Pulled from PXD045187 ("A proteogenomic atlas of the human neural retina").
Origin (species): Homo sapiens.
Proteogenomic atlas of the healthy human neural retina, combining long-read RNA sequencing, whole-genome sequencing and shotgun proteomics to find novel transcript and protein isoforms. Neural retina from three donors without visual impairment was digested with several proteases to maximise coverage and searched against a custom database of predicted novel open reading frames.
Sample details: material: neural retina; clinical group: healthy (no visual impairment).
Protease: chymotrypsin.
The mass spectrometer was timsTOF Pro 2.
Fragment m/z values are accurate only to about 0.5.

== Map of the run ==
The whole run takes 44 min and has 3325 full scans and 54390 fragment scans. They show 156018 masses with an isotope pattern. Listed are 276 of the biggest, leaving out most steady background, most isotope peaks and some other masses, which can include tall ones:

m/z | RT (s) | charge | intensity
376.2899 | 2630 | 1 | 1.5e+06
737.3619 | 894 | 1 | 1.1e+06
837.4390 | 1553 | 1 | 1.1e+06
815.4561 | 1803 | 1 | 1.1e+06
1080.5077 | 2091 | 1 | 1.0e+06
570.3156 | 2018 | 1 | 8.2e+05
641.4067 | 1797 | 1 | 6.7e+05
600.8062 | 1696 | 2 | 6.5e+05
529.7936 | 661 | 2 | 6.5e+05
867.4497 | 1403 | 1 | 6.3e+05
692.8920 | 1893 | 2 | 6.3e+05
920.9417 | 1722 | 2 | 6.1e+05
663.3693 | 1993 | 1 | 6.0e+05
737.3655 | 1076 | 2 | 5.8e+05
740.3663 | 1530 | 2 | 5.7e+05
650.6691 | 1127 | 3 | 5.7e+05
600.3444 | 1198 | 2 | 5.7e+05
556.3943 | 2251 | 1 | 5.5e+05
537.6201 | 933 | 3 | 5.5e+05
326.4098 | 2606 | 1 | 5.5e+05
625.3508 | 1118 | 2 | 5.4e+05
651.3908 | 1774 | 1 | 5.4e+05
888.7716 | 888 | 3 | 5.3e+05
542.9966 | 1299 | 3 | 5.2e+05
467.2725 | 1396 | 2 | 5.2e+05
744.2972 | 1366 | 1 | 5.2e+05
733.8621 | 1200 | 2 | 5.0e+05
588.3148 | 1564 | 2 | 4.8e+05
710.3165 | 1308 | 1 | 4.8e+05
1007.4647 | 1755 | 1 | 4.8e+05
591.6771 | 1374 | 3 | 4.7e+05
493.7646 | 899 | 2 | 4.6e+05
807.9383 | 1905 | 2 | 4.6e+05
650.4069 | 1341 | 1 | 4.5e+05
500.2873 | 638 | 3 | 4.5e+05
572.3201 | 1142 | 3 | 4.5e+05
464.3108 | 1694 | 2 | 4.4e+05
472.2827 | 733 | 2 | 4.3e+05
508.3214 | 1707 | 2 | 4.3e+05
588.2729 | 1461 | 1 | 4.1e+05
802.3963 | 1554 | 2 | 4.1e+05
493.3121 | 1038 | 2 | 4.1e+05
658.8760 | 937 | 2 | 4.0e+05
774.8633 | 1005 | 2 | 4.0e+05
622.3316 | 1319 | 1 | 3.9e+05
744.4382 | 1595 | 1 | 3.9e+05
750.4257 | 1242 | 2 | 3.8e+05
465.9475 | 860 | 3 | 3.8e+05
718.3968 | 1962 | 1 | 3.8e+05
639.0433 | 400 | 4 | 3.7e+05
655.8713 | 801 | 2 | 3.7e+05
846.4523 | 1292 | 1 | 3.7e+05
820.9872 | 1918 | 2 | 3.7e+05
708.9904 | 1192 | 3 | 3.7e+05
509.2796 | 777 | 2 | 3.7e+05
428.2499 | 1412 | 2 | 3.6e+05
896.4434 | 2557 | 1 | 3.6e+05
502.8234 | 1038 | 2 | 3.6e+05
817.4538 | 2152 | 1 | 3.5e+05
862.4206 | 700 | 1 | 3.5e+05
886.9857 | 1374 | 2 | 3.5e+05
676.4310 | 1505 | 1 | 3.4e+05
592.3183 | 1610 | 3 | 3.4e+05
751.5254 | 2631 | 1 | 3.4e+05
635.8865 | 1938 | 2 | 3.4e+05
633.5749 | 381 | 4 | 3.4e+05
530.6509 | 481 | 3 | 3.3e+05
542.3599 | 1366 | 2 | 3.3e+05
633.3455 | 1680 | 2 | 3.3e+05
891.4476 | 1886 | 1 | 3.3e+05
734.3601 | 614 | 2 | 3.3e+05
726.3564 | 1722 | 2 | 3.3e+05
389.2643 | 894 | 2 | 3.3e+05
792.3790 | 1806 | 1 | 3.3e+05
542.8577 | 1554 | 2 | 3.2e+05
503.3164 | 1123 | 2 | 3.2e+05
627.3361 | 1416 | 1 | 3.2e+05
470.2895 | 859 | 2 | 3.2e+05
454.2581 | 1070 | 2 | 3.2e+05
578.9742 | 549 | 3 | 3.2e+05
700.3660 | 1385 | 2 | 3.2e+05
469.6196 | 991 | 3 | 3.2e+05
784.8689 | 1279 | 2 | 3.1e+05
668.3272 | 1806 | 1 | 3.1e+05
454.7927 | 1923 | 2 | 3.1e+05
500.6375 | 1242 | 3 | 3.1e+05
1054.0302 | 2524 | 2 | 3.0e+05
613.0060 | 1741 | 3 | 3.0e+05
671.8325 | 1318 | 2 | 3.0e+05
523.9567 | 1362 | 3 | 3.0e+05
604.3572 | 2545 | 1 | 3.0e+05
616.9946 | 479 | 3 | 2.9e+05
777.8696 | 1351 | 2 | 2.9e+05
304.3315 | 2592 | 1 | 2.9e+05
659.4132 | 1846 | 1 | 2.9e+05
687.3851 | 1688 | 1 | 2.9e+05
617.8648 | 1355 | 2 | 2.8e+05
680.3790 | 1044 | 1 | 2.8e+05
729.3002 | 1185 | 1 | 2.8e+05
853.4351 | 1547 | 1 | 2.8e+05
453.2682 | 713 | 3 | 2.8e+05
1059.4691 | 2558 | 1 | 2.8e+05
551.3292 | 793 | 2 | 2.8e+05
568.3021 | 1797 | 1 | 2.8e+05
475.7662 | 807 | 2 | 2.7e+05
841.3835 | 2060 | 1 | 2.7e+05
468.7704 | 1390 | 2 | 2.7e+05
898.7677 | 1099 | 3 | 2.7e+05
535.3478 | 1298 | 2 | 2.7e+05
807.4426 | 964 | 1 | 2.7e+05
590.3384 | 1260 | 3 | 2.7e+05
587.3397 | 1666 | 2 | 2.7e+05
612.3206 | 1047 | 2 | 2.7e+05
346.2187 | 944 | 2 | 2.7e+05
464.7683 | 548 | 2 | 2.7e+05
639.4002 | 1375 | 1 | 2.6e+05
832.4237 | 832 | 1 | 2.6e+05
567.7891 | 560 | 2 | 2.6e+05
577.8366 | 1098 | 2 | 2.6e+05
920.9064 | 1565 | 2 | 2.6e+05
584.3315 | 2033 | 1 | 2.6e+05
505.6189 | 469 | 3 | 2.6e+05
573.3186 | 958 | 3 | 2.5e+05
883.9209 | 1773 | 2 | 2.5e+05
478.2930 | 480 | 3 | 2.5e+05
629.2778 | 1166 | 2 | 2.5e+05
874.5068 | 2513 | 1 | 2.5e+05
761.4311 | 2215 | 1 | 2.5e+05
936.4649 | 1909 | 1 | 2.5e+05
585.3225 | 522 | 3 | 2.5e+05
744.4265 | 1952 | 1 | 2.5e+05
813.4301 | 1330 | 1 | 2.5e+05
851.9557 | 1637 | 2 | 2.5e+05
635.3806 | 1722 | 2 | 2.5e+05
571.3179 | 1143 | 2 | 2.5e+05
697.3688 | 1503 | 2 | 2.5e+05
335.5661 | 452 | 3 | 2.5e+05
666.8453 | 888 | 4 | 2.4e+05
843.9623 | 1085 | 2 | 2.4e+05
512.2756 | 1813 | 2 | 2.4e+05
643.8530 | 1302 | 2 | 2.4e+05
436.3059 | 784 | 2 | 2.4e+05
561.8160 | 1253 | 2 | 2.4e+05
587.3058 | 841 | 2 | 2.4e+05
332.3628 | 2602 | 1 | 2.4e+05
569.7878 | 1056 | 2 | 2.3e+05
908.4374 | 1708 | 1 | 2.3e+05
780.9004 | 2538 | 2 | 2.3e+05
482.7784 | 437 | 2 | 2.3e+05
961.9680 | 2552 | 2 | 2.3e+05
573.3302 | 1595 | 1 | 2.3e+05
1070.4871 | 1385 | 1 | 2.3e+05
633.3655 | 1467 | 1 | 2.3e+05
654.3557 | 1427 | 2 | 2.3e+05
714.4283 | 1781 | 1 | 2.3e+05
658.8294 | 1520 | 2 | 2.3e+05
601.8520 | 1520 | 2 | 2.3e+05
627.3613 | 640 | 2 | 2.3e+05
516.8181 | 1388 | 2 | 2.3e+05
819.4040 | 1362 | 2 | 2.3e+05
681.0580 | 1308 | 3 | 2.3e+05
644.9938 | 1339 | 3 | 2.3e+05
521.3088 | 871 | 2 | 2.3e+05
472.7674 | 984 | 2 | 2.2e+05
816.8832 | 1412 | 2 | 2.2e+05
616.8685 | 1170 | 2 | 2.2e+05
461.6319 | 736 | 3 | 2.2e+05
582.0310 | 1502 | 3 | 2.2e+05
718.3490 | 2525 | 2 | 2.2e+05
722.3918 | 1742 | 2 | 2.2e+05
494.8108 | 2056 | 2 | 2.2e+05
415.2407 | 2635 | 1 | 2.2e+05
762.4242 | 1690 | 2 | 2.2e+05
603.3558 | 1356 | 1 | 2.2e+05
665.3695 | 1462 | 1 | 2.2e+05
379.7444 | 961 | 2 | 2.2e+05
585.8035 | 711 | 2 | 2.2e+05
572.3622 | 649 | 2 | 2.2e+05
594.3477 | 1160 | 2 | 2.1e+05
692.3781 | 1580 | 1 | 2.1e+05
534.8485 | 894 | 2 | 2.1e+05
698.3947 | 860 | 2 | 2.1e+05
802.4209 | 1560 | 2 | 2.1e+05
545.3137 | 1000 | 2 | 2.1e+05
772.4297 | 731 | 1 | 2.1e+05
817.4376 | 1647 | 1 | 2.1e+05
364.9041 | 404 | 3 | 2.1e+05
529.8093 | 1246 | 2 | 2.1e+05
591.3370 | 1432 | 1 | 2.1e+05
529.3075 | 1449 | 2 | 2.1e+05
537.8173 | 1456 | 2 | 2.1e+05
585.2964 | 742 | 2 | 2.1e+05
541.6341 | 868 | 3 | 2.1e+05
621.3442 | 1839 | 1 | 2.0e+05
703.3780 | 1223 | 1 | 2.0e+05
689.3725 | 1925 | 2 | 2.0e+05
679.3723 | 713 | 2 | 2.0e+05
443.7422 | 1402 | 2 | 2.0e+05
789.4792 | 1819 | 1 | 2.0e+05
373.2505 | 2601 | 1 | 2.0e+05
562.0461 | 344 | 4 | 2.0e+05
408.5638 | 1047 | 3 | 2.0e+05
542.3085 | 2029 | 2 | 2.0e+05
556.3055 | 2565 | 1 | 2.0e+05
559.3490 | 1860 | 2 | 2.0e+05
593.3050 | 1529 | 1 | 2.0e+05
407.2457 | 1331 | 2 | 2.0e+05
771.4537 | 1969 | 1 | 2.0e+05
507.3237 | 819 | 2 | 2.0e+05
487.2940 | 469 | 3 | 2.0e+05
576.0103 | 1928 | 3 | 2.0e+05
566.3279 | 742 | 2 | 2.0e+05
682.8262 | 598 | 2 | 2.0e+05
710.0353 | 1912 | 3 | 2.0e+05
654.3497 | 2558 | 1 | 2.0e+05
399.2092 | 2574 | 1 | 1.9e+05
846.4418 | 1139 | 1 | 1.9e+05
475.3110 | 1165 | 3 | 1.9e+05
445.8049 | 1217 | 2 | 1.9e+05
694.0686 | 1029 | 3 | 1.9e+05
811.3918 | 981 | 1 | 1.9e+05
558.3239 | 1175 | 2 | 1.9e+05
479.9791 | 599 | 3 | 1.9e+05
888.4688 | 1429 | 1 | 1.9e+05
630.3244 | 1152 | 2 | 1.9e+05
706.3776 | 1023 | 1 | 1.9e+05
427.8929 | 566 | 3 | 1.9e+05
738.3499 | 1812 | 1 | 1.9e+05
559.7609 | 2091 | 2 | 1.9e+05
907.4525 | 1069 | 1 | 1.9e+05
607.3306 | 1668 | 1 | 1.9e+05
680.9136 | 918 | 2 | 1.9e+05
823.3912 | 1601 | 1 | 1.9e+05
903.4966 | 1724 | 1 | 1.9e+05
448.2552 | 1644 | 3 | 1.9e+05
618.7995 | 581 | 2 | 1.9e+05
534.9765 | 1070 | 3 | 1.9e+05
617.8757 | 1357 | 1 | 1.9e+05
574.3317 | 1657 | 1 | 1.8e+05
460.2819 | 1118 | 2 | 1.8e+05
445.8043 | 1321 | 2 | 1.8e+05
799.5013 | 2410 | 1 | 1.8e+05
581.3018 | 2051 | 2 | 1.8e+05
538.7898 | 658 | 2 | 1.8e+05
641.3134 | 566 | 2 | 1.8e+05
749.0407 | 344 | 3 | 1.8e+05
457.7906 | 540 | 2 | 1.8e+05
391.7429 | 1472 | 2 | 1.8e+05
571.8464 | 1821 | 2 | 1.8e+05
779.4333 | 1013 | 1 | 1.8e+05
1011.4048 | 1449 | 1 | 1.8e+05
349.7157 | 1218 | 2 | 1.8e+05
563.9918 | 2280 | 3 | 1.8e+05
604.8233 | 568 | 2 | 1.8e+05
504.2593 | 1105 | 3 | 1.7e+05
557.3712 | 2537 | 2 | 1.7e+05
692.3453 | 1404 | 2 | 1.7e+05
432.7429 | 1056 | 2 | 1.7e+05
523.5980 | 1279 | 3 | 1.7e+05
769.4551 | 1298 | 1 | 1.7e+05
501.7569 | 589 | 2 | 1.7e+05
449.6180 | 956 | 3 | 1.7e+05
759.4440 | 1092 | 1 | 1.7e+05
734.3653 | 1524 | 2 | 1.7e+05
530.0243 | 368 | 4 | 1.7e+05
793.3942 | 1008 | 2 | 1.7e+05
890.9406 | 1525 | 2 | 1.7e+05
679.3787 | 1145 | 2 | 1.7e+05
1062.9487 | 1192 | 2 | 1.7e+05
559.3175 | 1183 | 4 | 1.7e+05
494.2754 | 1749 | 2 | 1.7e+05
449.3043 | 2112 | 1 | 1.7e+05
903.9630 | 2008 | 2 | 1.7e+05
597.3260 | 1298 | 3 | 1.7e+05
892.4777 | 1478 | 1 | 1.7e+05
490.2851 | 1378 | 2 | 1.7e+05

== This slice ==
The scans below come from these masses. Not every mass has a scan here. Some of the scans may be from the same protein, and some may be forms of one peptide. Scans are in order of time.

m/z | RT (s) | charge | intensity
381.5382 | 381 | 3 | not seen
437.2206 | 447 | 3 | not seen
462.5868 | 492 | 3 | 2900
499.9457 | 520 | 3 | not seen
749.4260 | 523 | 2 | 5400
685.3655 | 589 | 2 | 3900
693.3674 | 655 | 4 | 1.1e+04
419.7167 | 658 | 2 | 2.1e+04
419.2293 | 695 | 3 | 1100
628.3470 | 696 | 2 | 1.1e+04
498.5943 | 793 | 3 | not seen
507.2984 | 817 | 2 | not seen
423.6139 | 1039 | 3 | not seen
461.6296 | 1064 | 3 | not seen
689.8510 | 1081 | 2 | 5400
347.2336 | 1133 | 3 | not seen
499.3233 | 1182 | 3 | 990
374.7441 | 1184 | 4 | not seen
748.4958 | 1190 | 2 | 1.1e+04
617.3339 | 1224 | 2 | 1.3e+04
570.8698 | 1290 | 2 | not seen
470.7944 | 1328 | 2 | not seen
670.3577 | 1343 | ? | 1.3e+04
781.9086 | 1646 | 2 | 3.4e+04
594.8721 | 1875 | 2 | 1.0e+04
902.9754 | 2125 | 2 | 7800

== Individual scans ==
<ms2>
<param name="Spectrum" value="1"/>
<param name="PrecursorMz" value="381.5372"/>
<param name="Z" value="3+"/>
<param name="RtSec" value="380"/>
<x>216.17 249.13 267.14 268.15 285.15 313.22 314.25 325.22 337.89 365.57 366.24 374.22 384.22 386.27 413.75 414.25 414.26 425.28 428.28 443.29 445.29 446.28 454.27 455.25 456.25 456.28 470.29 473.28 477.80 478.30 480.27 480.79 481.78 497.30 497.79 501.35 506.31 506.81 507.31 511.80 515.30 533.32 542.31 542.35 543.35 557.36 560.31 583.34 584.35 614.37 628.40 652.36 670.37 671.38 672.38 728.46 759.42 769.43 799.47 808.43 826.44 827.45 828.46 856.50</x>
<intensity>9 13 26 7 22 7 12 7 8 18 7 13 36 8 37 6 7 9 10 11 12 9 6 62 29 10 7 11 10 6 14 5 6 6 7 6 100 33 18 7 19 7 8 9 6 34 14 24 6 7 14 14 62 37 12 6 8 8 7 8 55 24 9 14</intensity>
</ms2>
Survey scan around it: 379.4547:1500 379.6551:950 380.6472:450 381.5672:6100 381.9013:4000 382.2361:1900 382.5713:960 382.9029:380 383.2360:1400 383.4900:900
Assigned peaks:
285.15 y2
384.22 y3
455.25 y4
583.34 y5
670.37 y6
769.43 y7
826.44 y8
413.75 y8^2
477.80 y9^2
506.31 y10^2
374.22 b4
473.28 b5
560.31 b6
759.42 b8
267.14 y2-H2O
366.24 y3-H2O
652.36 y6-H2O
808.43 y8-H2O
497.30 y10-H2O^2
542.31 b6-H2O
584.35 y5 M+1
827.45 y8 M+1
Peptide: MGKGVSKAVEH
Est. probability: 99%
Source protein: Alpha-enolase (ENO1, P06733)

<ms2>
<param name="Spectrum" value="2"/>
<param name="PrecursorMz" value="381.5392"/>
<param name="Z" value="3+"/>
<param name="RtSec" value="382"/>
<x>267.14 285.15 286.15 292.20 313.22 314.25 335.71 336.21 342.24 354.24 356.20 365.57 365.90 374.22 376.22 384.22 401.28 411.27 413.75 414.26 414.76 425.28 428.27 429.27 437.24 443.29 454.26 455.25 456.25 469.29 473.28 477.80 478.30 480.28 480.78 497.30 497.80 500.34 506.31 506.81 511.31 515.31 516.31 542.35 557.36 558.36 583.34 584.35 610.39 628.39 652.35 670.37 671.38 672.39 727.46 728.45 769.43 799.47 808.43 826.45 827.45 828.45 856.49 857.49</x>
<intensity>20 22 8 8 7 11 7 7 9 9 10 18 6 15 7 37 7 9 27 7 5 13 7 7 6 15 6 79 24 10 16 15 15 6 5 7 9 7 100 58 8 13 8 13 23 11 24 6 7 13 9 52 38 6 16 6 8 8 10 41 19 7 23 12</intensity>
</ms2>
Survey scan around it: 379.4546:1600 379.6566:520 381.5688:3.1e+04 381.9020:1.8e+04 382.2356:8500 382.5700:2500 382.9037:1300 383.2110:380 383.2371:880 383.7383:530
Same precursor as scan 1 and at about the same time. The peaks in common include that scan's y4, y5, y6, y7, y8, y8^2, y9^2 and y10^2.
Assigned peaks:
285.15 y2
384.22 y3
455.25 y4
583.34 y5
292.20 y5^2
670.37 y6
769.43 y7
826.45 y8
413.75 y8^2
477.80 y9^2
506.31 y10^2
374.22 b4
473.28 b5
267.14 y2-H2O
437.24 y4-H2O
356.20 b4-H2O
456.25 y4 M+1
584.35 y5 M+1
827.45 y8 M+1
Peptide: MGKGVSKAVEH
Est. probability: 99%
Source protein: Alpha-enolase (ENO1, P06733)

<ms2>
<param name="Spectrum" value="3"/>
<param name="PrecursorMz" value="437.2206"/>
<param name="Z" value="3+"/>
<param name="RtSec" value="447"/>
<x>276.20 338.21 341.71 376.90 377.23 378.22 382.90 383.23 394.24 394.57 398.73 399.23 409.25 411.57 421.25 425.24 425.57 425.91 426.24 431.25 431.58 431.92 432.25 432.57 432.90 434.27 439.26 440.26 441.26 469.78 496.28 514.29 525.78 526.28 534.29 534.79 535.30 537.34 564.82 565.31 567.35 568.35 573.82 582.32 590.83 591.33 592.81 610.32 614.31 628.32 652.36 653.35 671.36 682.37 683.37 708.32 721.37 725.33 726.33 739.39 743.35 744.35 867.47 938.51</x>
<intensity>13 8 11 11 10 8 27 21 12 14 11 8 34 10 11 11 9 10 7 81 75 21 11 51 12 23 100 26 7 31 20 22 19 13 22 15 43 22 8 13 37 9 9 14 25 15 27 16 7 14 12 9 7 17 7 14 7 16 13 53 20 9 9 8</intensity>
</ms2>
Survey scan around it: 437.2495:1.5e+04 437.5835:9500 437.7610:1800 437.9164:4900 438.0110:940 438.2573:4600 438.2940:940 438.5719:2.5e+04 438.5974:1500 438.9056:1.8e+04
Assigned peaks:
338.21 y2
439.26 y3
567.35 y4
682.37 y5
341.71 y5^2
398.73 y6^2
534.29 y8^2
590.83 y9^2
399.23 b3
514.29 b4
628.32 b5
743.35 b6
564.82 b9^2
421.25 y3-H2O
496.28 b4-H2O
610.32 b5-H2O
725.33 b6-H2O
431.25 prec-H2O^3
440.26 y3 M+1
568.35 y4 M+1
683.37 y5 M+1
744.35 b6 M+1
Peptide: ELRDNDKTRY
Est. probability: 99%
Source protein: Alpha-enolase (ENO1, P06733)

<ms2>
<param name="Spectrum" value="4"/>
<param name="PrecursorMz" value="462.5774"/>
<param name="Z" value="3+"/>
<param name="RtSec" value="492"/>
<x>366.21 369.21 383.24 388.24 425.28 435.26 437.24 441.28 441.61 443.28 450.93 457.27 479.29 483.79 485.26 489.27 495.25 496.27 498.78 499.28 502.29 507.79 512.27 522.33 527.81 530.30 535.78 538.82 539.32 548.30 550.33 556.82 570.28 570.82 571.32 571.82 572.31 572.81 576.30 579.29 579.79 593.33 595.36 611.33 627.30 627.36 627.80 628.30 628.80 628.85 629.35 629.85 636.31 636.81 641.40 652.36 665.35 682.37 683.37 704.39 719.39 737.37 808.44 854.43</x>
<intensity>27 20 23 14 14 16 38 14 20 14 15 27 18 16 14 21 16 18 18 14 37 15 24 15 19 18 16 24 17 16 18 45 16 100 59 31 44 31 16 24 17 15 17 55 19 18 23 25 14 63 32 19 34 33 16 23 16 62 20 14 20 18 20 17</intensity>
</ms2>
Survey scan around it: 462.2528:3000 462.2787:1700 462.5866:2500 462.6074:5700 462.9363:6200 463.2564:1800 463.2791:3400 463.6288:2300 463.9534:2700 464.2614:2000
Assigned peaks:
383.24 y3
512.27 y4
611.33 y5
682.37 y6
498.78 y9^2
489.27 b5
576.30 b6
704.39 b7
388.24 b8^2
502.29 b10^2
570.82 b11^2
627.36 b12^2
366.21 y3-NH3
495.25 y4-NH3
593.33 y5-H2O
683.37 y6 M+1
Peptide: M[+15.9949]GKGVSKAVEHIN
Est. probability: 99%
Source protein: Alpha-enolase (ENO1, P06733)

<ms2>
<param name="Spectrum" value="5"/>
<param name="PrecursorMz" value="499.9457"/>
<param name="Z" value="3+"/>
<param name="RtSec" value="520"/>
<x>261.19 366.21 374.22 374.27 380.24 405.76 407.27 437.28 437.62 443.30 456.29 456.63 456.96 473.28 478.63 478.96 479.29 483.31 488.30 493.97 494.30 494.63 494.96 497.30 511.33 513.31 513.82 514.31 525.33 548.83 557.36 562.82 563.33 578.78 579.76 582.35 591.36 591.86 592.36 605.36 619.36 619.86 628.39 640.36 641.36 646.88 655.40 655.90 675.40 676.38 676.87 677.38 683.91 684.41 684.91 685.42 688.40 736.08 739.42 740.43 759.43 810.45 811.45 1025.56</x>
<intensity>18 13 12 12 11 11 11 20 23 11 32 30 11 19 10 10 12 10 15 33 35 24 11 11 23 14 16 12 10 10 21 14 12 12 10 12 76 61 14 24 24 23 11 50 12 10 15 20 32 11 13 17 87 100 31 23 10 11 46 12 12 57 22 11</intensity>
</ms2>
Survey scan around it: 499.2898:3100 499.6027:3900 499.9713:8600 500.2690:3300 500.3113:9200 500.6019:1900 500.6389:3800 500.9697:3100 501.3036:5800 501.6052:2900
Relative to scan 2, this peptide measures about 355.22 Da heavier. Shared peaks include scan 2's b5. Moved by the same mass, divided by the ion's charge: that scan's y2 to 640.36 (y5 here), y3 to 739.42 (y6 here), y4 to 810.45 (y7 here), y6 to 1025.56 (y9 here), y8^2 to 591.36 (y11^2 here).
Assigned peaks:
261.19 y2
374.27 y3
511.33 y4
640.36 y5
739.42 y6
810.45 y7
405.76 y7^2
1025.56 y9
513.31 y9^2
591.36 y11^2
655.40 y12^2
683.91 y13^2
473.28 b5
688.40 b7
759.43 b8
380.24 b8^2
619.36 b12^2
456.29 y13^3 or b5-NH3
562.82 b11^2 or y10^2
493.97 prec-H2O^3
641.36 y5 M+1
740.43 y6 M+1
811.45 y7 M+1
Peptide: MGKGVSKAVEHINK
Est. probability: 99%
Source protein: Alpha-enolase (ENO1, P06733)

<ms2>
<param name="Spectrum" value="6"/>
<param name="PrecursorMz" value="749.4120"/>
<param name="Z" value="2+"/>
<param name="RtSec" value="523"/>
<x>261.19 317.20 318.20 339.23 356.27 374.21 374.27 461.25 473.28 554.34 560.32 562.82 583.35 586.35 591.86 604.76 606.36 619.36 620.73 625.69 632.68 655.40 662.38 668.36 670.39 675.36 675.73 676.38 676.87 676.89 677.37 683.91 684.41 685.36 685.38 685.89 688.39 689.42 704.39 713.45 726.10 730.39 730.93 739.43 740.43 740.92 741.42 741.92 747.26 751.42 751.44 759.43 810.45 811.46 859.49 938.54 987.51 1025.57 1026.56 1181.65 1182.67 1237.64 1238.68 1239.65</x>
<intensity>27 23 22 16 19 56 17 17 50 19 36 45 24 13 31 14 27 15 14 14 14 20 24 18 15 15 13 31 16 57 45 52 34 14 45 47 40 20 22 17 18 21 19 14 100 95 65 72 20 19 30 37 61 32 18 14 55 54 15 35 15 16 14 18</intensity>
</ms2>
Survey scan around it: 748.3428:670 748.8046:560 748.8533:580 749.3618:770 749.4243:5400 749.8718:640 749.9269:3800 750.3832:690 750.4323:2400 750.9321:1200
The same neutral mass as scan 5, at another charge and at about the same time. Shared peaks include scan 5's b8, b12^2, y2, y6, y7, y9, y12^2 and y13^2.
Assigned peaks:
261.19 y2
739.43 y6
810.45 y7
938.54 y8
1025.57 y9
1181.65 y11
655.40 y12^2
683.91 y13^2
317.20 b3
473.28 b5
560.32 b6
688.39 b7
759.43 b8
987.51 b10
1237.64 b12
619.36 b12^2
676.38 b13^2
670.39 b7-H2O
356.27 y3-H2O or b4-H2O
374.21 y3 or b4
562.82 y10^2 or b11^2
740.43 prec-H2O^2
689.42 b7 M+1
811.46 y7 M+1
1026.56 y9 M+1
1182.67 y11 M+1
1238.68 b12 M+1
Peptide: MGKGVSKAVEHINK
Est. probability: 99%
Source protein: Alpha-enolase (ENO1, P06733)

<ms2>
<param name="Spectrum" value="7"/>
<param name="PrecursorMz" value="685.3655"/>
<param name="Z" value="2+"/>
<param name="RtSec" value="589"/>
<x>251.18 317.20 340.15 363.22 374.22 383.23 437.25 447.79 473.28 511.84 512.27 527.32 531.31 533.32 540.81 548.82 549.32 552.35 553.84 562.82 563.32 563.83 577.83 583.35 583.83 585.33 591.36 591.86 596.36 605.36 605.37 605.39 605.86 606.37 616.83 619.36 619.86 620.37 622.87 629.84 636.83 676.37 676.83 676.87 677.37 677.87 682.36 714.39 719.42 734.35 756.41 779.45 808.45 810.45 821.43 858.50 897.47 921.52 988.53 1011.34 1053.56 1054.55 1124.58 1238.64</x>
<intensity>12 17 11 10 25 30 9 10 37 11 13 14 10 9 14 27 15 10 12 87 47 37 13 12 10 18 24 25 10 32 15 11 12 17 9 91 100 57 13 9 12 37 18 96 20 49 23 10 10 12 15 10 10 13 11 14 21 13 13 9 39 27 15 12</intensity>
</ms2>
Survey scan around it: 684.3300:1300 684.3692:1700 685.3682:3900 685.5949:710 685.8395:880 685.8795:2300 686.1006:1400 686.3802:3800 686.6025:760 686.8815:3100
Relative to scan 4, the neutral mass is about 15.99 Da lighter. The peaks in common include that scan's y3, y4 and y6. Moved by the same mass, divided by the ion's charge: that scan's b5 to 473.28, b11^2 to 562.82, b12^2 to 619.36.
Assigned peaks:
383.23 y3
512.27 y4
682.36 y6
810.45 y7
897.47 y8
1053.56 y10
527.32 y10^2
591.36 y11^2
1238.64 y12
619.86 y12^2
317.20 b3
374.22 b4
473.28 b5
858.50 b9
1124.58 b11
562.82 b11^2
619.36 b12^2
676.37 prec-H2O^2
1054.55 y10 M+1
Peptide: MGKGVSKAVEHIN
Est. probability: 99%
Source protein: Alpha-enolase (ENO1, P06733)

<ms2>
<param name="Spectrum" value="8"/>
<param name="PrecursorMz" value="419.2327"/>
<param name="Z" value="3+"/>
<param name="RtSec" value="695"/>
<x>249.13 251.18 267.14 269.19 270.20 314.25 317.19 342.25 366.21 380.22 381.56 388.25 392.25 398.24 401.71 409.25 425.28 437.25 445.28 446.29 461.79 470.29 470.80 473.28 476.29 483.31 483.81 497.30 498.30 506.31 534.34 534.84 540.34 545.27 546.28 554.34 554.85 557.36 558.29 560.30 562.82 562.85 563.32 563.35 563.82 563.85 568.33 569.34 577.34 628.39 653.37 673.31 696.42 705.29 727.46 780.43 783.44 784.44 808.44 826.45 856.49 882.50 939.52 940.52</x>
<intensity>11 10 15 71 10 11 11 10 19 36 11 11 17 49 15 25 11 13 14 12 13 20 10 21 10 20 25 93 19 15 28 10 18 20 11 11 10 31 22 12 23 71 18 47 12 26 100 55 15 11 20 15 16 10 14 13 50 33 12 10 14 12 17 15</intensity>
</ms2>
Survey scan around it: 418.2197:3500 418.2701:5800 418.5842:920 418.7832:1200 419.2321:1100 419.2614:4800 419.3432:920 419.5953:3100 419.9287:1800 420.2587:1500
Relative to scan 2, this peptide measures about 113.08 Da heavier. Recurring here: that scan's b5. Shifted by that mass: that scan's y2 to 398.24 (y3 here), y3 to 497.30 (y4 here), y4 to 568.33 (y5 here), y5 to 696.42 (y6 here), y6 to 783.44 (y7 here).
Assigned peaks:
269.19 y2
398.24 y3
497.30 y4
568.33 y5
696.42 y6
783.44 y7
392.25 y7^2
882.50 y8
939.52 y9
470.29 y9^2
534.34 y10^2
317.19 b3
473.28 b5
560.30 b6
380.22 b8^2
251.18 y2-H2O
445.28 a5
562.82 y11^2 or b11^2
498.30 y4 M+1
784.44 y7 M+1
Peptide: MGKGVSKAVEHI
Est. probability: 99%
Source protein: Alpha-enolase (ENO1, P06733)

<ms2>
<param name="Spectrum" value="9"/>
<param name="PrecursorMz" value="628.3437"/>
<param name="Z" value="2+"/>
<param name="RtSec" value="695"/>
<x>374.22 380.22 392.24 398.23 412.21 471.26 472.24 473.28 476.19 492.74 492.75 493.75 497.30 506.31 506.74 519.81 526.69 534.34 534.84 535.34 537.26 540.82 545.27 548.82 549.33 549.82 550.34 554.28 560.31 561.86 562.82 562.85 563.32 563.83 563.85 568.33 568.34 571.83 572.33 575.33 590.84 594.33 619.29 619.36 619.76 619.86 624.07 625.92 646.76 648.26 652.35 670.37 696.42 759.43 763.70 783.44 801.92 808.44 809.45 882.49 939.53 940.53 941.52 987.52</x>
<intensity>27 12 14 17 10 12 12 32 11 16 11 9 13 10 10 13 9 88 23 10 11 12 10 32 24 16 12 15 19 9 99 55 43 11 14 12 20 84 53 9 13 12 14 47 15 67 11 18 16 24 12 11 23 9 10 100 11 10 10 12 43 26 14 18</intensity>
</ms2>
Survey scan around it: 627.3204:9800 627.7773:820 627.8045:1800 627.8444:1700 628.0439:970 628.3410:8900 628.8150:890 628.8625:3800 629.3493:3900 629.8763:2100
The same neutral mass as scan 8, in a different charge state and at about the same time. Shared peaks include scan 8's y4, y5, y6, y7, y7^2, y8, y9 and y10^2.
Assigned peaks:
398.23 y3
497.30 y4
568.34 y5
696.42 y6
783.44 y7
392.24 y7^2
882.49 y8
939.53 y9
534.34 y10^2
374.22 b4
473.28 b5
560.31 b6
759.43 b8
987.52 b10
670.37 b7-H2O
380.22 y3-H2O or b8^2
562.82 y11^2 or b11^2
619.36 prec-H2O^2
940.53 y9 M+1
Peptide: MGKGVSKAVEHI
Est. probability: 99%
Source protein: Alpha-enolase (ENO1, P06733)

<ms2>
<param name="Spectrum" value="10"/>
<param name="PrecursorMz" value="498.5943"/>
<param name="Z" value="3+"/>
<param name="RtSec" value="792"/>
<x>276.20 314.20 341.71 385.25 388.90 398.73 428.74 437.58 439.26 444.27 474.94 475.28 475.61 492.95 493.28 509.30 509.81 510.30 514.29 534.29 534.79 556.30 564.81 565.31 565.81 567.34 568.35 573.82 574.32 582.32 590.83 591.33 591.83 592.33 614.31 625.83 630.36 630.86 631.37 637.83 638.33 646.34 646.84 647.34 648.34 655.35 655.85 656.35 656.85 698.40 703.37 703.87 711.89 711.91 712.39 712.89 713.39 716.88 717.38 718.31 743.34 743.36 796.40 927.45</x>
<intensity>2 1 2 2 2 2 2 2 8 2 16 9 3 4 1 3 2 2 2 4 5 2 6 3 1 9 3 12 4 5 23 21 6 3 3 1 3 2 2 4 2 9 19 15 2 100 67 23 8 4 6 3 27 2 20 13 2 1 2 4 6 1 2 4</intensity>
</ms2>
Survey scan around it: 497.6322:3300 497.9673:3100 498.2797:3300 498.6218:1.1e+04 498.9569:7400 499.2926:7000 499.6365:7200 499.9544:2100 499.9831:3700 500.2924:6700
Against scan 3, this peptide measures about 184.12 Da heavier. Recurring here: that scan's y3, y4, y6^2, y8^2 and y9^2. Shifted by that mass: scan 3's b4 to 698.40 (b6 here), b6 to 927.45 (b8 here).
Assigned peaks:
439.26 y3
567.34 y4
398.73 y6^2
534.29 y8^2
590.83 y9^2
655.35 y10^2
711.89 y11^2
474.94 y11^3
698.40 b6
927.45 b8
646.34 y10-H2O^2
565.31 b5-H2O
568.35 y4 M+1
Peptide: ALELRDNDKTRY
Est. probability: 99%
Source protein: Alpha-enolase (ENO1, P06733)

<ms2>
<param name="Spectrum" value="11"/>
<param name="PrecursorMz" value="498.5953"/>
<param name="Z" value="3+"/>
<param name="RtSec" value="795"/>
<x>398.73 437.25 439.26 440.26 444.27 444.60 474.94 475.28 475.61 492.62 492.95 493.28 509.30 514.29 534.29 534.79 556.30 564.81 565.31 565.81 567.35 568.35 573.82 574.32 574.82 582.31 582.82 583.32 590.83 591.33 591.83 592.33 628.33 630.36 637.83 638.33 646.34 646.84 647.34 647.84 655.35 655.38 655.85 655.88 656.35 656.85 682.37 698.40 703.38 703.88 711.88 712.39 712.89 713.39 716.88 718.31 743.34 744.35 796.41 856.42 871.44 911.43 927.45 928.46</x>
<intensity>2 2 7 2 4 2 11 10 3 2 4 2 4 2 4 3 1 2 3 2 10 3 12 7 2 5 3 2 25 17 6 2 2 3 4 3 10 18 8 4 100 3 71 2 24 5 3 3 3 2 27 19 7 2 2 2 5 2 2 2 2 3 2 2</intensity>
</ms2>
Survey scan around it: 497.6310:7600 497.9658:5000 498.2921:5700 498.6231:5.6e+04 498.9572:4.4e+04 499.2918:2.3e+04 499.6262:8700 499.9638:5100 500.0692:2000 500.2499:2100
Same precursor as scan 10 and at about the same time. The peaks in common include that scan's b8, y3, y4, y8^2, y9^2, y10^2, y11^2 and y11^3.
Assigned peaks:
439.26 y3
567.35 y4
682.37 y5
911.43 y7
534.29 y8^2
590.83 y9^2
655.35 y10^2
711.88 y11^2
474.94 y11^3
698.40 b6
927.45 b8
646.34 y10-H2O^2
565.31 b5-H2O
440.26 y3 M+1
568.35 y4 M+1
Peptide: ALELRDNDKTRY
Est. probability: 99%
Source protein: Alpha-enolase (ENO1, P06733)

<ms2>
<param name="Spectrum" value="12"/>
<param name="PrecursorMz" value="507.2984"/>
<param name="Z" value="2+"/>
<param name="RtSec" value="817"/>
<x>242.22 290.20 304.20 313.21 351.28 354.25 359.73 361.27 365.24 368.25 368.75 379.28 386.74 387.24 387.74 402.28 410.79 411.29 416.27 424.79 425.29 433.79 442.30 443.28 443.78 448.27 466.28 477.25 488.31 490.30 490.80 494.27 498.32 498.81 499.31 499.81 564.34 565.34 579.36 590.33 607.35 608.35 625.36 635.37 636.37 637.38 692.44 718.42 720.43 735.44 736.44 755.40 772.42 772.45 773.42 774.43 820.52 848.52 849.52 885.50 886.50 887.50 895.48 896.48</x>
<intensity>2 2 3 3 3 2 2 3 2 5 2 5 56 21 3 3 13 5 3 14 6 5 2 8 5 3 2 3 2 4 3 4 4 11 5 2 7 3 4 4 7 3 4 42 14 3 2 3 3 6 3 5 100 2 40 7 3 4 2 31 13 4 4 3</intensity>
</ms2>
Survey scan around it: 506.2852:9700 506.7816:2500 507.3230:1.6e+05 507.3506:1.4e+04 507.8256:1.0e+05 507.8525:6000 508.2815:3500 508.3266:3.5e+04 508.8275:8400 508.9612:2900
Assigned peaks:
564.34 y4
635.37 y5
772.42 y6
386.74 y6^2
885.50 y7
242.22 b2
379.28 b3
735.44 b6
848.52 b7
424.79 b7^2
755.40 y6-NH3
361.27 b3-H2O
718.42 b6-NH3
351.28 a3
820.52 a7
565.34 y4 M+1
636.37 y5 M+1
736.44 b6 M+1
849.52 b7 M+1
886.50 y7 M+1
Peptide: KIHAREIF
Est. probability: 99%
Source protein: Alpha-enolase (ENO1, P06733)

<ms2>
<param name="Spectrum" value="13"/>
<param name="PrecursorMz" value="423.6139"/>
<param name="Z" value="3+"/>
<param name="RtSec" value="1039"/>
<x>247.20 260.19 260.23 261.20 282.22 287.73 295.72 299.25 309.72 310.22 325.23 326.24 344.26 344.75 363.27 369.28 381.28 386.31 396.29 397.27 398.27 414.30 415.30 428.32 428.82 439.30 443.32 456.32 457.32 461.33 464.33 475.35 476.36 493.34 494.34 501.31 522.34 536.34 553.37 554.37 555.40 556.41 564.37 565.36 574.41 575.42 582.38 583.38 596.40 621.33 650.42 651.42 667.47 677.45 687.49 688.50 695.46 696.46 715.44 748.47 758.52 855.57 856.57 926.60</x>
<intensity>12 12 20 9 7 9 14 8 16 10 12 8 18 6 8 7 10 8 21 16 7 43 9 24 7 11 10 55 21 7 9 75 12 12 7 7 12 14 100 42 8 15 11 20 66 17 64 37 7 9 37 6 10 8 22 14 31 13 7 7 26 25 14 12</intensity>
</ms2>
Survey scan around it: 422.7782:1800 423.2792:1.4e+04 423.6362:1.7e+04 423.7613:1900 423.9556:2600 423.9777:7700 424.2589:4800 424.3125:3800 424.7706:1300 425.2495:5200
Assigned peaks:
260.23 y2
475.35 y4
574.41 y5
287.73 y5^2
687.49 y6
344.26 y6^2
758.52 y7
855.57 y8
428.32 y8^2
926.60 y9
381.28 y11^3
414.30 b4
582.38 b6
695.46 b7
556.41 y5-H2O
325.23 b3-H2O
396.29 b4-H2O
493.34 b5-H2O
564.37 b6-H2O
677.45 b7-H2O
386.31 a4
415.30 b4 M+1
476.36 y4 M+1
575.42 y5 M+1
696.46 b7 M+1
856.57 y8 M+1
Peptide: KTIAPALVSKKL
Est. probability: 99%
Source protein: Alpha-enolase (ENO1, P06733)

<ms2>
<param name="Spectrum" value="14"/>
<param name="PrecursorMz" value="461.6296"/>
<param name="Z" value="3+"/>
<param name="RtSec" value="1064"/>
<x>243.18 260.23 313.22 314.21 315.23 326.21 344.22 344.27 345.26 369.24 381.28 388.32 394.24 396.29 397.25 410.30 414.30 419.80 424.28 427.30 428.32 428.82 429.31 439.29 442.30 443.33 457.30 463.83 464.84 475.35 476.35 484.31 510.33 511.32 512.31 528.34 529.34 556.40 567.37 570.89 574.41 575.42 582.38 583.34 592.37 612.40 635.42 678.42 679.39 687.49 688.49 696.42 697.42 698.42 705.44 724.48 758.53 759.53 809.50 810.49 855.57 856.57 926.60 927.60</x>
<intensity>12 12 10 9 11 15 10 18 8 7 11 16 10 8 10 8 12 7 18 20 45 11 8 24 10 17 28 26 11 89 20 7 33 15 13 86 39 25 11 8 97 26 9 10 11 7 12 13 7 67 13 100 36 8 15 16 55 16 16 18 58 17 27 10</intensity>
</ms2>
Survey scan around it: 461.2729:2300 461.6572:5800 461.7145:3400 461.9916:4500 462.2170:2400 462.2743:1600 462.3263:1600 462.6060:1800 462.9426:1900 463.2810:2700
Compared with scan 13, this peptide measures about 114.05 Da heavier. Recurring here: scan 13's y2, y4, y5, y6, y7, y8, y8^2 and y9. Moved by the same mass: that scan's b4 to 528.34 (b5 here), b6 to 696.42 (b7 here), b7 to 809.50 (b8 here).
Assigned peaks:
260.23 y2
388.32 y3
475.35 y4
574.41 y5
687.49 y6
758.53 y7
855.57 y8
428.32 y8^2
926.60 y9
463.83 y9^2
570.89 y11^2
635.42 y12^2
243.18 b2
457.30 b4
528.34 b5
313.22 b6^2
696.42 b7
809.50 b8
556.40 y5-H2O
326.21 b3-H2O
439.29 b4-H2O
510.33 b5-H2O
678.42 b7-H2O
396.29 b8-H2O^2
344.22 b3 or y6^2
476.35 y4 M+1
529.34 b5 M+1
575.42 y5 M+1
688.49 y6 M+1
697.42 b7 M+1
759.53 y7 M+1
856.57 y8 M+1
927.60 y9 M+1
Peptide: NKTIAPALVSKKL
Est. probability: 99%
Source protein: Alpha-enolase (ENO1, P06733)

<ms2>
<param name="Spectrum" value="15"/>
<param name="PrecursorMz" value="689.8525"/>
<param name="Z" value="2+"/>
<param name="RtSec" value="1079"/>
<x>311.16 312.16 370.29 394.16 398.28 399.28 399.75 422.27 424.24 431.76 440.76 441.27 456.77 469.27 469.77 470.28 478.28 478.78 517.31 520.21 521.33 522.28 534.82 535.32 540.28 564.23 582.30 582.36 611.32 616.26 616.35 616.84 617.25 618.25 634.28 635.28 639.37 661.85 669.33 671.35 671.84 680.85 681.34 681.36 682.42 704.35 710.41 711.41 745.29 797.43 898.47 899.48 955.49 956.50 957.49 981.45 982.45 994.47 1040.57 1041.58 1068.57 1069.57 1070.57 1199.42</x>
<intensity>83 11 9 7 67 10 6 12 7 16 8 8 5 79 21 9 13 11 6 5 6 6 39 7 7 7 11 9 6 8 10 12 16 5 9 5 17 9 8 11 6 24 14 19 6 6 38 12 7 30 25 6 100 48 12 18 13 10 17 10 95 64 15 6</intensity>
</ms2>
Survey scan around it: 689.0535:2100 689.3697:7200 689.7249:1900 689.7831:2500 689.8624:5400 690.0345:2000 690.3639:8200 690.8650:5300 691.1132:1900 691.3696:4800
Assigned peaks:
311.16 y2
424.24 y3
669.33 y6
981.45 y10
398.28 b4
639.37 b7
710.41 b8
898.47 b10
955.49 b11
1068.57 b12
534.82 b12^2
616.35 b13^2
478.28 b5-NH3
370.29 a4
611.32 a7
1040.57 a12
582.30 y5 or b6
797.43 y8 or b9
680.85 prec-H2O^2
399.28 b4 M+1
711.41 b8 M+1
899.48 b10 M+1
956.50 b11 M+1
982.45 y10 M+1
1069.57 b12 M+1
Peptide: RAAVPSGASTGIYE
Est. probability: 99%
Source protein: Alpha-enolase (ENO1, P06733) (or a close relative)

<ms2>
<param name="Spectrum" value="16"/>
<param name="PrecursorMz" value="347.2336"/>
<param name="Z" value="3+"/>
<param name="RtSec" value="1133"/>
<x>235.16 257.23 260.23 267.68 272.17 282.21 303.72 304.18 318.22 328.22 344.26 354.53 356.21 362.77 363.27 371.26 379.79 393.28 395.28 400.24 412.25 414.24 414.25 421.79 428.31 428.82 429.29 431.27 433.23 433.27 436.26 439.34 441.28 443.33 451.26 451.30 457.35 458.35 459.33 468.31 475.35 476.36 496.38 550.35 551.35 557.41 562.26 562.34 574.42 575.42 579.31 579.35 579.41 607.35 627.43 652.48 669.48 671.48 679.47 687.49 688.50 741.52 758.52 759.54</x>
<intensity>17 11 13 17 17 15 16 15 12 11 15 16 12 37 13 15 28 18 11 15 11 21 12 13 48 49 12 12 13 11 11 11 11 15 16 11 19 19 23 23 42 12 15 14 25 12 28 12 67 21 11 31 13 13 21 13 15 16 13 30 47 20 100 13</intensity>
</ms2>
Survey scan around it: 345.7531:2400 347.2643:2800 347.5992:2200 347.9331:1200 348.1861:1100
Relative to scan 13, this peptide measures about 229.14 Da lighter. The peaks in common include scan 13's y2, y4, y5, y6, y6^2, y7 and y8^2.
Assigned peaks:
260.23 y2
475.35 y4
574.42 y5
687.49 y6
344.26 y6^2
758.52 y7
379.79 y7^2
428.31 y8^2
282.21 b3
652.48 b7
476.36 y4 M+1
575.42 y5 M+1
759.54 y7 M+1
Peptide: IAPALVSKKL
Est. probability: 99%
Source protein: Alpha-enolase (ENO1, P06733)

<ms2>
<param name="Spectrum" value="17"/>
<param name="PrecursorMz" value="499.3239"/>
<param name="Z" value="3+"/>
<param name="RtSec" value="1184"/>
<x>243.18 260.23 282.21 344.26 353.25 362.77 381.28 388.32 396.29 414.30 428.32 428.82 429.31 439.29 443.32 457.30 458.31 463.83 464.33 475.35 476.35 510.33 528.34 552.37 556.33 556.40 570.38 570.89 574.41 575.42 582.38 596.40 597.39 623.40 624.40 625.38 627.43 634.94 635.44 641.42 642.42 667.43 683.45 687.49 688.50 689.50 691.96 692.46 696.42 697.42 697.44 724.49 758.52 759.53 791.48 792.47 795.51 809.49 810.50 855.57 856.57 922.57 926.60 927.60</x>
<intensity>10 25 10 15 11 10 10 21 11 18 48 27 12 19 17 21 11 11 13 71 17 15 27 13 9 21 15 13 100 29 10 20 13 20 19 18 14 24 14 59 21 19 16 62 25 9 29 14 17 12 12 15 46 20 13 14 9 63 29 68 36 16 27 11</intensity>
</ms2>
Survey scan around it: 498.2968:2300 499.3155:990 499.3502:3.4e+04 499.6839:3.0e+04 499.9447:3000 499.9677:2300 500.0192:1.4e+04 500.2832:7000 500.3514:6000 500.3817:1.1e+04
Against scan 14, this peptide measures about 113.08 Da heavier. Shared peaks include scan 14's y6, y7, y8, y8^2, y9, y9^2, y11^2 and y12^2. Moved by the same mass: scan 14's b4 to 570.38 (b5 here), b5 to 641.42 (b6 here), b7 to 809.49 (b8 here), b8 to 922.57 (b9 here).
Assigned peaks:
260.23 y2
388.32 y3
475.35 y4
574.41 y5
687.49 y6
758.52 y7
855.57 y8
428.32 y8^2
926.60 y9
463.83 y9^2
570.89 y11^2
634.94 y12^2
691.96 y13^2
457.30 b4
570.38 b5
641.42 b6
809.49 b8
922.57 b9
243.18 y2-NH3
556.40 y5-H2O
439.29 b4-H2O
552.37 b5-H2O
623.40 b6-H2O
791.48 b8-H2O
476.35 y4 M+1
575.42 y5 M+1
642.42 b6 M+1
688.50 y6 M+1
759.53 y7 M+1
810.50 b8 M+1
856.57 y8 M+1
927.60 y9 M+1
Peptide: INKTIAPALVSKKL
Est. probability: 99%
Source protein: Alpha-enolase (ENO1, P06733)

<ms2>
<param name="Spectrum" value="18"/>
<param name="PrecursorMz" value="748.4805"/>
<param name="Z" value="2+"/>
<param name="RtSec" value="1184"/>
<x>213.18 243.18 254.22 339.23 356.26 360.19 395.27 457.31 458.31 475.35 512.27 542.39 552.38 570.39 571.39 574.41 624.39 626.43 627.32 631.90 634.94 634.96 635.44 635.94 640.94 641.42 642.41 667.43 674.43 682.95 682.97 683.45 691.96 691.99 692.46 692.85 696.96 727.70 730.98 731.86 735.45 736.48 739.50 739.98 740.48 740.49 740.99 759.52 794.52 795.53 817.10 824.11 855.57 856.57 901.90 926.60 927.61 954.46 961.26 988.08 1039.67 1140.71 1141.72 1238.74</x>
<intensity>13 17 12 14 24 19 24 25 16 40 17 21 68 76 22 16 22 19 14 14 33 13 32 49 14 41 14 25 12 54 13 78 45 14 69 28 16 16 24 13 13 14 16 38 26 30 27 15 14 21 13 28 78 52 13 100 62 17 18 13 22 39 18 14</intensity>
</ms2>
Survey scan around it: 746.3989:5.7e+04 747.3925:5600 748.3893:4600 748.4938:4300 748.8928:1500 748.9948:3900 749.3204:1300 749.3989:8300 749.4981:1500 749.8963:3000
Same neutral mass as scan 17, at another charge and at about the same time. Recurring here: scan 17's b5, b6, y4, y5, y8, y9, y12^2 and y13^2.
Assigned peaks:
475.35 y4
574.41 y5
855.57 y8
926.60 y9
1039.67 y10
1140.71 y11
634.94 y12^2
691.96 y13^2
356.26 b3
457.31 b4
570.39 b5
641.42 b6
243.18 y2-NH3
339.23 b3-NH3
552.38 b5-H2O
624.39 b6-NH3
542.39 a5
682.95 b13^2 or y13-H2O^2
739.50 prec-H2O^2
571.39 b5 M+1
642.41 b6 M+1
856.57 y8 M+1
927.61 y9 M+1
1141.72 y11 M+1
Peptide: INKTIAPALVSKKL
Est. probability: 99%
Source protein: Alpha-enolase (ENO1, P06733)

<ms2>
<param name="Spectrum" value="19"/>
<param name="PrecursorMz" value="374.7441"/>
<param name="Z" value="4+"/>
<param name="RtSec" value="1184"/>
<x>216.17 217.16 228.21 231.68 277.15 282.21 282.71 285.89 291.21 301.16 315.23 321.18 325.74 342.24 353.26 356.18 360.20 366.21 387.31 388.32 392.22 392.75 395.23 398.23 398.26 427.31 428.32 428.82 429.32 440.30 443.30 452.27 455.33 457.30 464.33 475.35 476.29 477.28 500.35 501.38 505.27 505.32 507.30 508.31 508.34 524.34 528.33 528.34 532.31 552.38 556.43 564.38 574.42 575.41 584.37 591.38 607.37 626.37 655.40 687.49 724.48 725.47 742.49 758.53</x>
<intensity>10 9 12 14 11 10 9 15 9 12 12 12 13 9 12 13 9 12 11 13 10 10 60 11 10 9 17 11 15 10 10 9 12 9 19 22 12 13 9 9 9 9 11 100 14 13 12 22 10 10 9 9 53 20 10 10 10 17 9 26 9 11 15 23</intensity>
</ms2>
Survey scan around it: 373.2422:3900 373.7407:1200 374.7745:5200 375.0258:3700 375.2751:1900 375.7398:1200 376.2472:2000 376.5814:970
Same neutral mass as scan 18, in a different charge state and at about the same time. Shared peaks include that scan's b3, b4, y4 and y5.
Assigned peaks:
388.32 y3
475.35 y4
574.42 y5
687.49 y6
758.53 y7
428.32 y8^2
228.21 b2
356.18 b3
457.30 b4
556.43 y5-H2O
440.30 b4-NH3
552.38 b5-H2O
285.89 b5^2 or y8^3
575.41 y5 M+1
Peptide: INKTIAPALVSKKL
Est. probability: 99%
Source protein: Alpha-enolase (ENO1, P06733)

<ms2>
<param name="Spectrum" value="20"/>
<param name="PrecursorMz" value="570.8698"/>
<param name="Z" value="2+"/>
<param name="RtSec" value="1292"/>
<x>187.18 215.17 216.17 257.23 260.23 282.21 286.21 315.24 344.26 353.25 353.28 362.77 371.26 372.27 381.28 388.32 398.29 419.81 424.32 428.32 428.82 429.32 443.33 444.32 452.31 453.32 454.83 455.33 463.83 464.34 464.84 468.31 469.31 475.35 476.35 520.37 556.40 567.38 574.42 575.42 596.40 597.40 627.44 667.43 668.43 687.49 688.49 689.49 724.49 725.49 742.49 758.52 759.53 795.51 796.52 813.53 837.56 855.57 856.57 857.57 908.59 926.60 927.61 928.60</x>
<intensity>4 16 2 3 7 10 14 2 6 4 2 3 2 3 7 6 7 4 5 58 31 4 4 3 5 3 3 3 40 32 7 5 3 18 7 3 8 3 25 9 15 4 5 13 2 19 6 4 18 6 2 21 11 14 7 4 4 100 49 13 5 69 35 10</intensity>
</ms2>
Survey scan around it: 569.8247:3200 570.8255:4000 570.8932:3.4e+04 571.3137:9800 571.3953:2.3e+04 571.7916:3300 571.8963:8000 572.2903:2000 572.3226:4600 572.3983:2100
Against scan 16, this peptide measures about 101.05 Da heavier. Recurring here: scan 16's y2, y4, y5, y6, y6^2, y7 and y8^2.
Assigned peaks:
260.23 y2
388.32 y3
475.35 y4
574.42 y5
687.49 y6
344.26 y6^2
758.52 y7
855.57 y8
428.32 y8^2
926.60 y9
463.83 y9^2
520.37 y10^2
215.17 b2
286.21 b3
567.38 b6
556.40 y5-H2O
837.56 y8-H2O
908.59 y9-H2O
187.18 a2
476.35 y4 M+1
575.42 y5 M+1
688.49 y6 M+1
759.53 y7 M+1
856.57 y8 M+1
927.61 y9 M+1
Peptide: TIAPALVSKKL
Est. probability: 99%
Source protein: Alpha-enolase (ENO1, P06733)

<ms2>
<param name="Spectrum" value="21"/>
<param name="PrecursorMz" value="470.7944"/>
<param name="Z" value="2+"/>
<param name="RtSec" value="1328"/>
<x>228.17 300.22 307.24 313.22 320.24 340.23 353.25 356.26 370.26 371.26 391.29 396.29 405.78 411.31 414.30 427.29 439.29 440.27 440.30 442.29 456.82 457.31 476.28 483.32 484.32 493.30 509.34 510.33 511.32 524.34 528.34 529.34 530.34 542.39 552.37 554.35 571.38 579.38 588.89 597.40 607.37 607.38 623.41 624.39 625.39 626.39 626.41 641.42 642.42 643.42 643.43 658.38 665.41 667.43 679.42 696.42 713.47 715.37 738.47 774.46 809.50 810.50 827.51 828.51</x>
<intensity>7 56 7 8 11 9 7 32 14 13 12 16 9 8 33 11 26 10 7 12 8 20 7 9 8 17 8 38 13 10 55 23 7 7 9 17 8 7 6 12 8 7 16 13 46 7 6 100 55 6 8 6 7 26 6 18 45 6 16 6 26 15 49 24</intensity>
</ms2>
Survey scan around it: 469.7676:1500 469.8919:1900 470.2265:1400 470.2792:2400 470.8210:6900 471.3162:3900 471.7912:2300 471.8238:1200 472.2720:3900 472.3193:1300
Relative to scan 18, this peptide measures about 555.37 Da lighter. Recurring here: that scan's b3, b4 and b6. Shifted by that mass, divided by the ion's charge: that scan's y8 to 300.22 (y3 here), y9 to 371.26 (y4 here), y10 to 484.32 (y5 here), y13^2 to 414.30 (y8^2 here).
Assigned peaks:
300.22 y3
371.26 y4
484.32 y5
713.47 y7
827.51 y8
414.30 y8^2
228.17 b2
356.26 b3
457.31 b4
641.42 b6
738.47 b7
809.50 b8
353.25 y4-H2O
696.42 y7-NH3
439.29 b4-H2O
552.37 b5-H2O
623.41 b6-H2O
542.39 a5
642.42 b6 M+1
828.51 y8 M+1
Peptide: INKTIAPAL
Est. probability: 99%
Source protein: Alpha-enolase (ENO1, P06733)

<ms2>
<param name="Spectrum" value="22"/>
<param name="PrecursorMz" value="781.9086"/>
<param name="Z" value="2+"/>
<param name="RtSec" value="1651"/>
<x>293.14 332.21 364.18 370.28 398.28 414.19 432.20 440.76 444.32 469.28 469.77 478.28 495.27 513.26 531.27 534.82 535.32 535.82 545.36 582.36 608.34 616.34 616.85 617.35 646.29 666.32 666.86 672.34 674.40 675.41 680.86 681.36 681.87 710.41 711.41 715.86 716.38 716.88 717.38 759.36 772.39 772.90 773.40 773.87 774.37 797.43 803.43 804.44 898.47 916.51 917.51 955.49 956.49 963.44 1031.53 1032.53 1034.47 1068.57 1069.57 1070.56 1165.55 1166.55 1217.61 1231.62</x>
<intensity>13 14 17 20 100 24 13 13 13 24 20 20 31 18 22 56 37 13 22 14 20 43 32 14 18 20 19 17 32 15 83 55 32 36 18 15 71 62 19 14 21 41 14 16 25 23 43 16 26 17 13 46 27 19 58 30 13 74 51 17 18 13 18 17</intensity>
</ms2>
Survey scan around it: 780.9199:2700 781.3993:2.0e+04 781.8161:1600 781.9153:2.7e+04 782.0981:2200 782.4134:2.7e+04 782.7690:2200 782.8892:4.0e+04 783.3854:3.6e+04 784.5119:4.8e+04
Compared with scan 15, the neutral mass is about 184.11 Da heavier. The peaks in common include scan 15's b4, b8, b10, b11, b12^2 and b13^2. Moved by the same mass: that scan's y3 to 608.34 (y5 here), y10 to 1165.55 (y12 here).
Assigned peaks:
332.21 y3
608.34 y5
1068.57 y11
1165.55 y12
398.28 b4
582.36 b6
710.41 b8
797.43 b9
898.47 b10
955.49 b11
534.82 b12^2
1231.62 b13
616.34 b13^2
680.86 b14^2
716.38 b15^2
963.44 y10-H2O
478.28 b5-NH3
370.28 a4
495.27 y4 or b5
772.90 prec-H2O^2
711.41 b8 M+1
956.49 b11 M+1
1069.57 y11 M+1
1166.55 y12 M+1
Peptide: RAAVPSGASTGIYEAL
Est. probability: 99%
Source protein: Alpha-enolase (ENO1, P06733) (or a close relative)

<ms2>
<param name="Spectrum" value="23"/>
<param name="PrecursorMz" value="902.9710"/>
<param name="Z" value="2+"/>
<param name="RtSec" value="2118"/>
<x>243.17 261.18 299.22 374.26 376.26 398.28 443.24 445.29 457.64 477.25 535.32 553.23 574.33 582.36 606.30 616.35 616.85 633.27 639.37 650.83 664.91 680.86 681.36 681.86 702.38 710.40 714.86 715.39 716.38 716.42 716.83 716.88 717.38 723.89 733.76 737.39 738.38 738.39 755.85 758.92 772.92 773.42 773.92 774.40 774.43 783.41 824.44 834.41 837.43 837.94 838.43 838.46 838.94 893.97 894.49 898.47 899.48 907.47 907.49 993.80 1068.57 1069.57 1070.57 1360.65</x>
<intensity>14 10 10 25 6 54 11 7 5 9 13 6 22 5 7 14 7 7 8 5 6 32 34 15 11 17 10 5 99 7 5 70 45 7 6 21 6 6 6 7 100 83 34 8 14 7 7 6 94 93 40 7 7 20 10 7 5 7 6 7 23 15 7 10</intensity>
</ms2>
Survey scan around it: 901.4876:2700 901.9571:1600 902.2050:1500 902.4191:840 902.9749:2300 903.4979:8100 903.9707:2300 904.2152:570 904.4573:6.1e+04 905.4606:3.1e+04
Relative to scan 22, this peptide measures about 242.12 Da heavier. The peaks in common include that scan's b4, b6, b8, b10, b13^2, b14^2 and b15^2. Moved by the same mass: that scan's y3 to 574.33 (y5 here).
Assigned peaks:
261.18 y2
374.26 y3
445.29 y4
574.33 y5
737.39 y6
907.47 y8
299.22 b3
398.28 b4
582.36 b6
639.37 b7
710.40 b8
898.47 b10
1068.57 b12
616.35 b13^2
1360.65 b14
680.86 b14^2
716.38 b15^2
772.92 b16^2
837.43 b17^2
243.17 y2-H2O
477.25 b5-H2O
893.97 prec-H2O^2
738.38 y6 M+1
1069.57 b12 M+1
Peptide: RAAVPSGASTGIYEALEL
Est. probability: 99%
Source protein: Alpha-enolase (ENO1, P06733) (or a close relative)

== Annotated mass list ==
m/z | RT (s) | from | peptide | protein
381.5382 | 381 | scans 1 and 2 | MGKGVSKAVEH | ENO1
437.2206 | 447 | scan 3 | ELRDNDKTRY | ENO1
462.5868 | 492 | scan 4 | M[+15.9949]GKGVSKAVEHIN | ENO1
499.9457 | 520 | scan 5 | MGKGVSKAVEHINK | ENO1
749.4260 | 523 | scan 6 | MGKGVSKAVEHINK | ENO1
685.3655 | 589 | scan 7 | MGKGVSKAVEHIN | ENO1
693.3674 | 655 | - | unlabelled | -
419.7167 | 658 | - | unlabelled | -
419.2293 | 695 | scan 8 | MGKGVSKAVEHI | ENO1
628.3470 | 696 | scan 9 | MGKGVSKAVEHI | ENO1
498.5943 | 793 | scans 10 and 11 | ALELRDNDKTRY | ENO1
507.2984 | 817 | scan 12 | KIHAREIF | ENO1
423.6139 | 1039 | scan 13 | KTIAPALVSKKL | ENO1
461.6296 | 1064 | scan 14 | NKTIAPALVSKKL | ENO1
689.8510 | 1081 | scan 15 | RAAVPSGASTGIYE | ENO1 (or a close relative)
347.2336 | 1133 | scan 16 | IAPALVSKKL | ENO1
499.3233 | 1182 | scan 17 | INKTIAPALVSKKL | ENO1
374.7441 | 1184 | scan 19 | INKTIAPALVSKKL | ENO1
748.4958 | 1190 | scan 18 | INKTIAPALVSKKL | ENO1
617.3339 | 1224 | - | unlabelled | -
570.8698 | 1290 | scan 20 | TIAPALVSKKL | ENO1
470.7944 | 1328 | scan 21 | INKTIAPAL | ENO1
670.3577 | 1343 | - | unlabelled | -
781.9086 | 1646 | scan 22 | RAAVPSGASTGIYEAL | ENO1 (or a close relative)
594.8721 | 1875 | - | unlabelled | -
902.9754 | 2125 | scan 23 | RAAVPSGASTGIYEALEL | ENO1 (or a close relative)

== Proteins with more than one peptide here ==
- Scans 1, 2, 3, 4, 5, 6, 7, 8, 9, 10, 11, 12, 13, 14, 15, 16, 17, 18, 19, 20, 21, 22 and 23: 16 peptides of Alpha-enolase (ENO1, P06733). These scans cover residues 5-12 and 32-82 of its 434 residues. 3 of the peptides could also come from a close relative.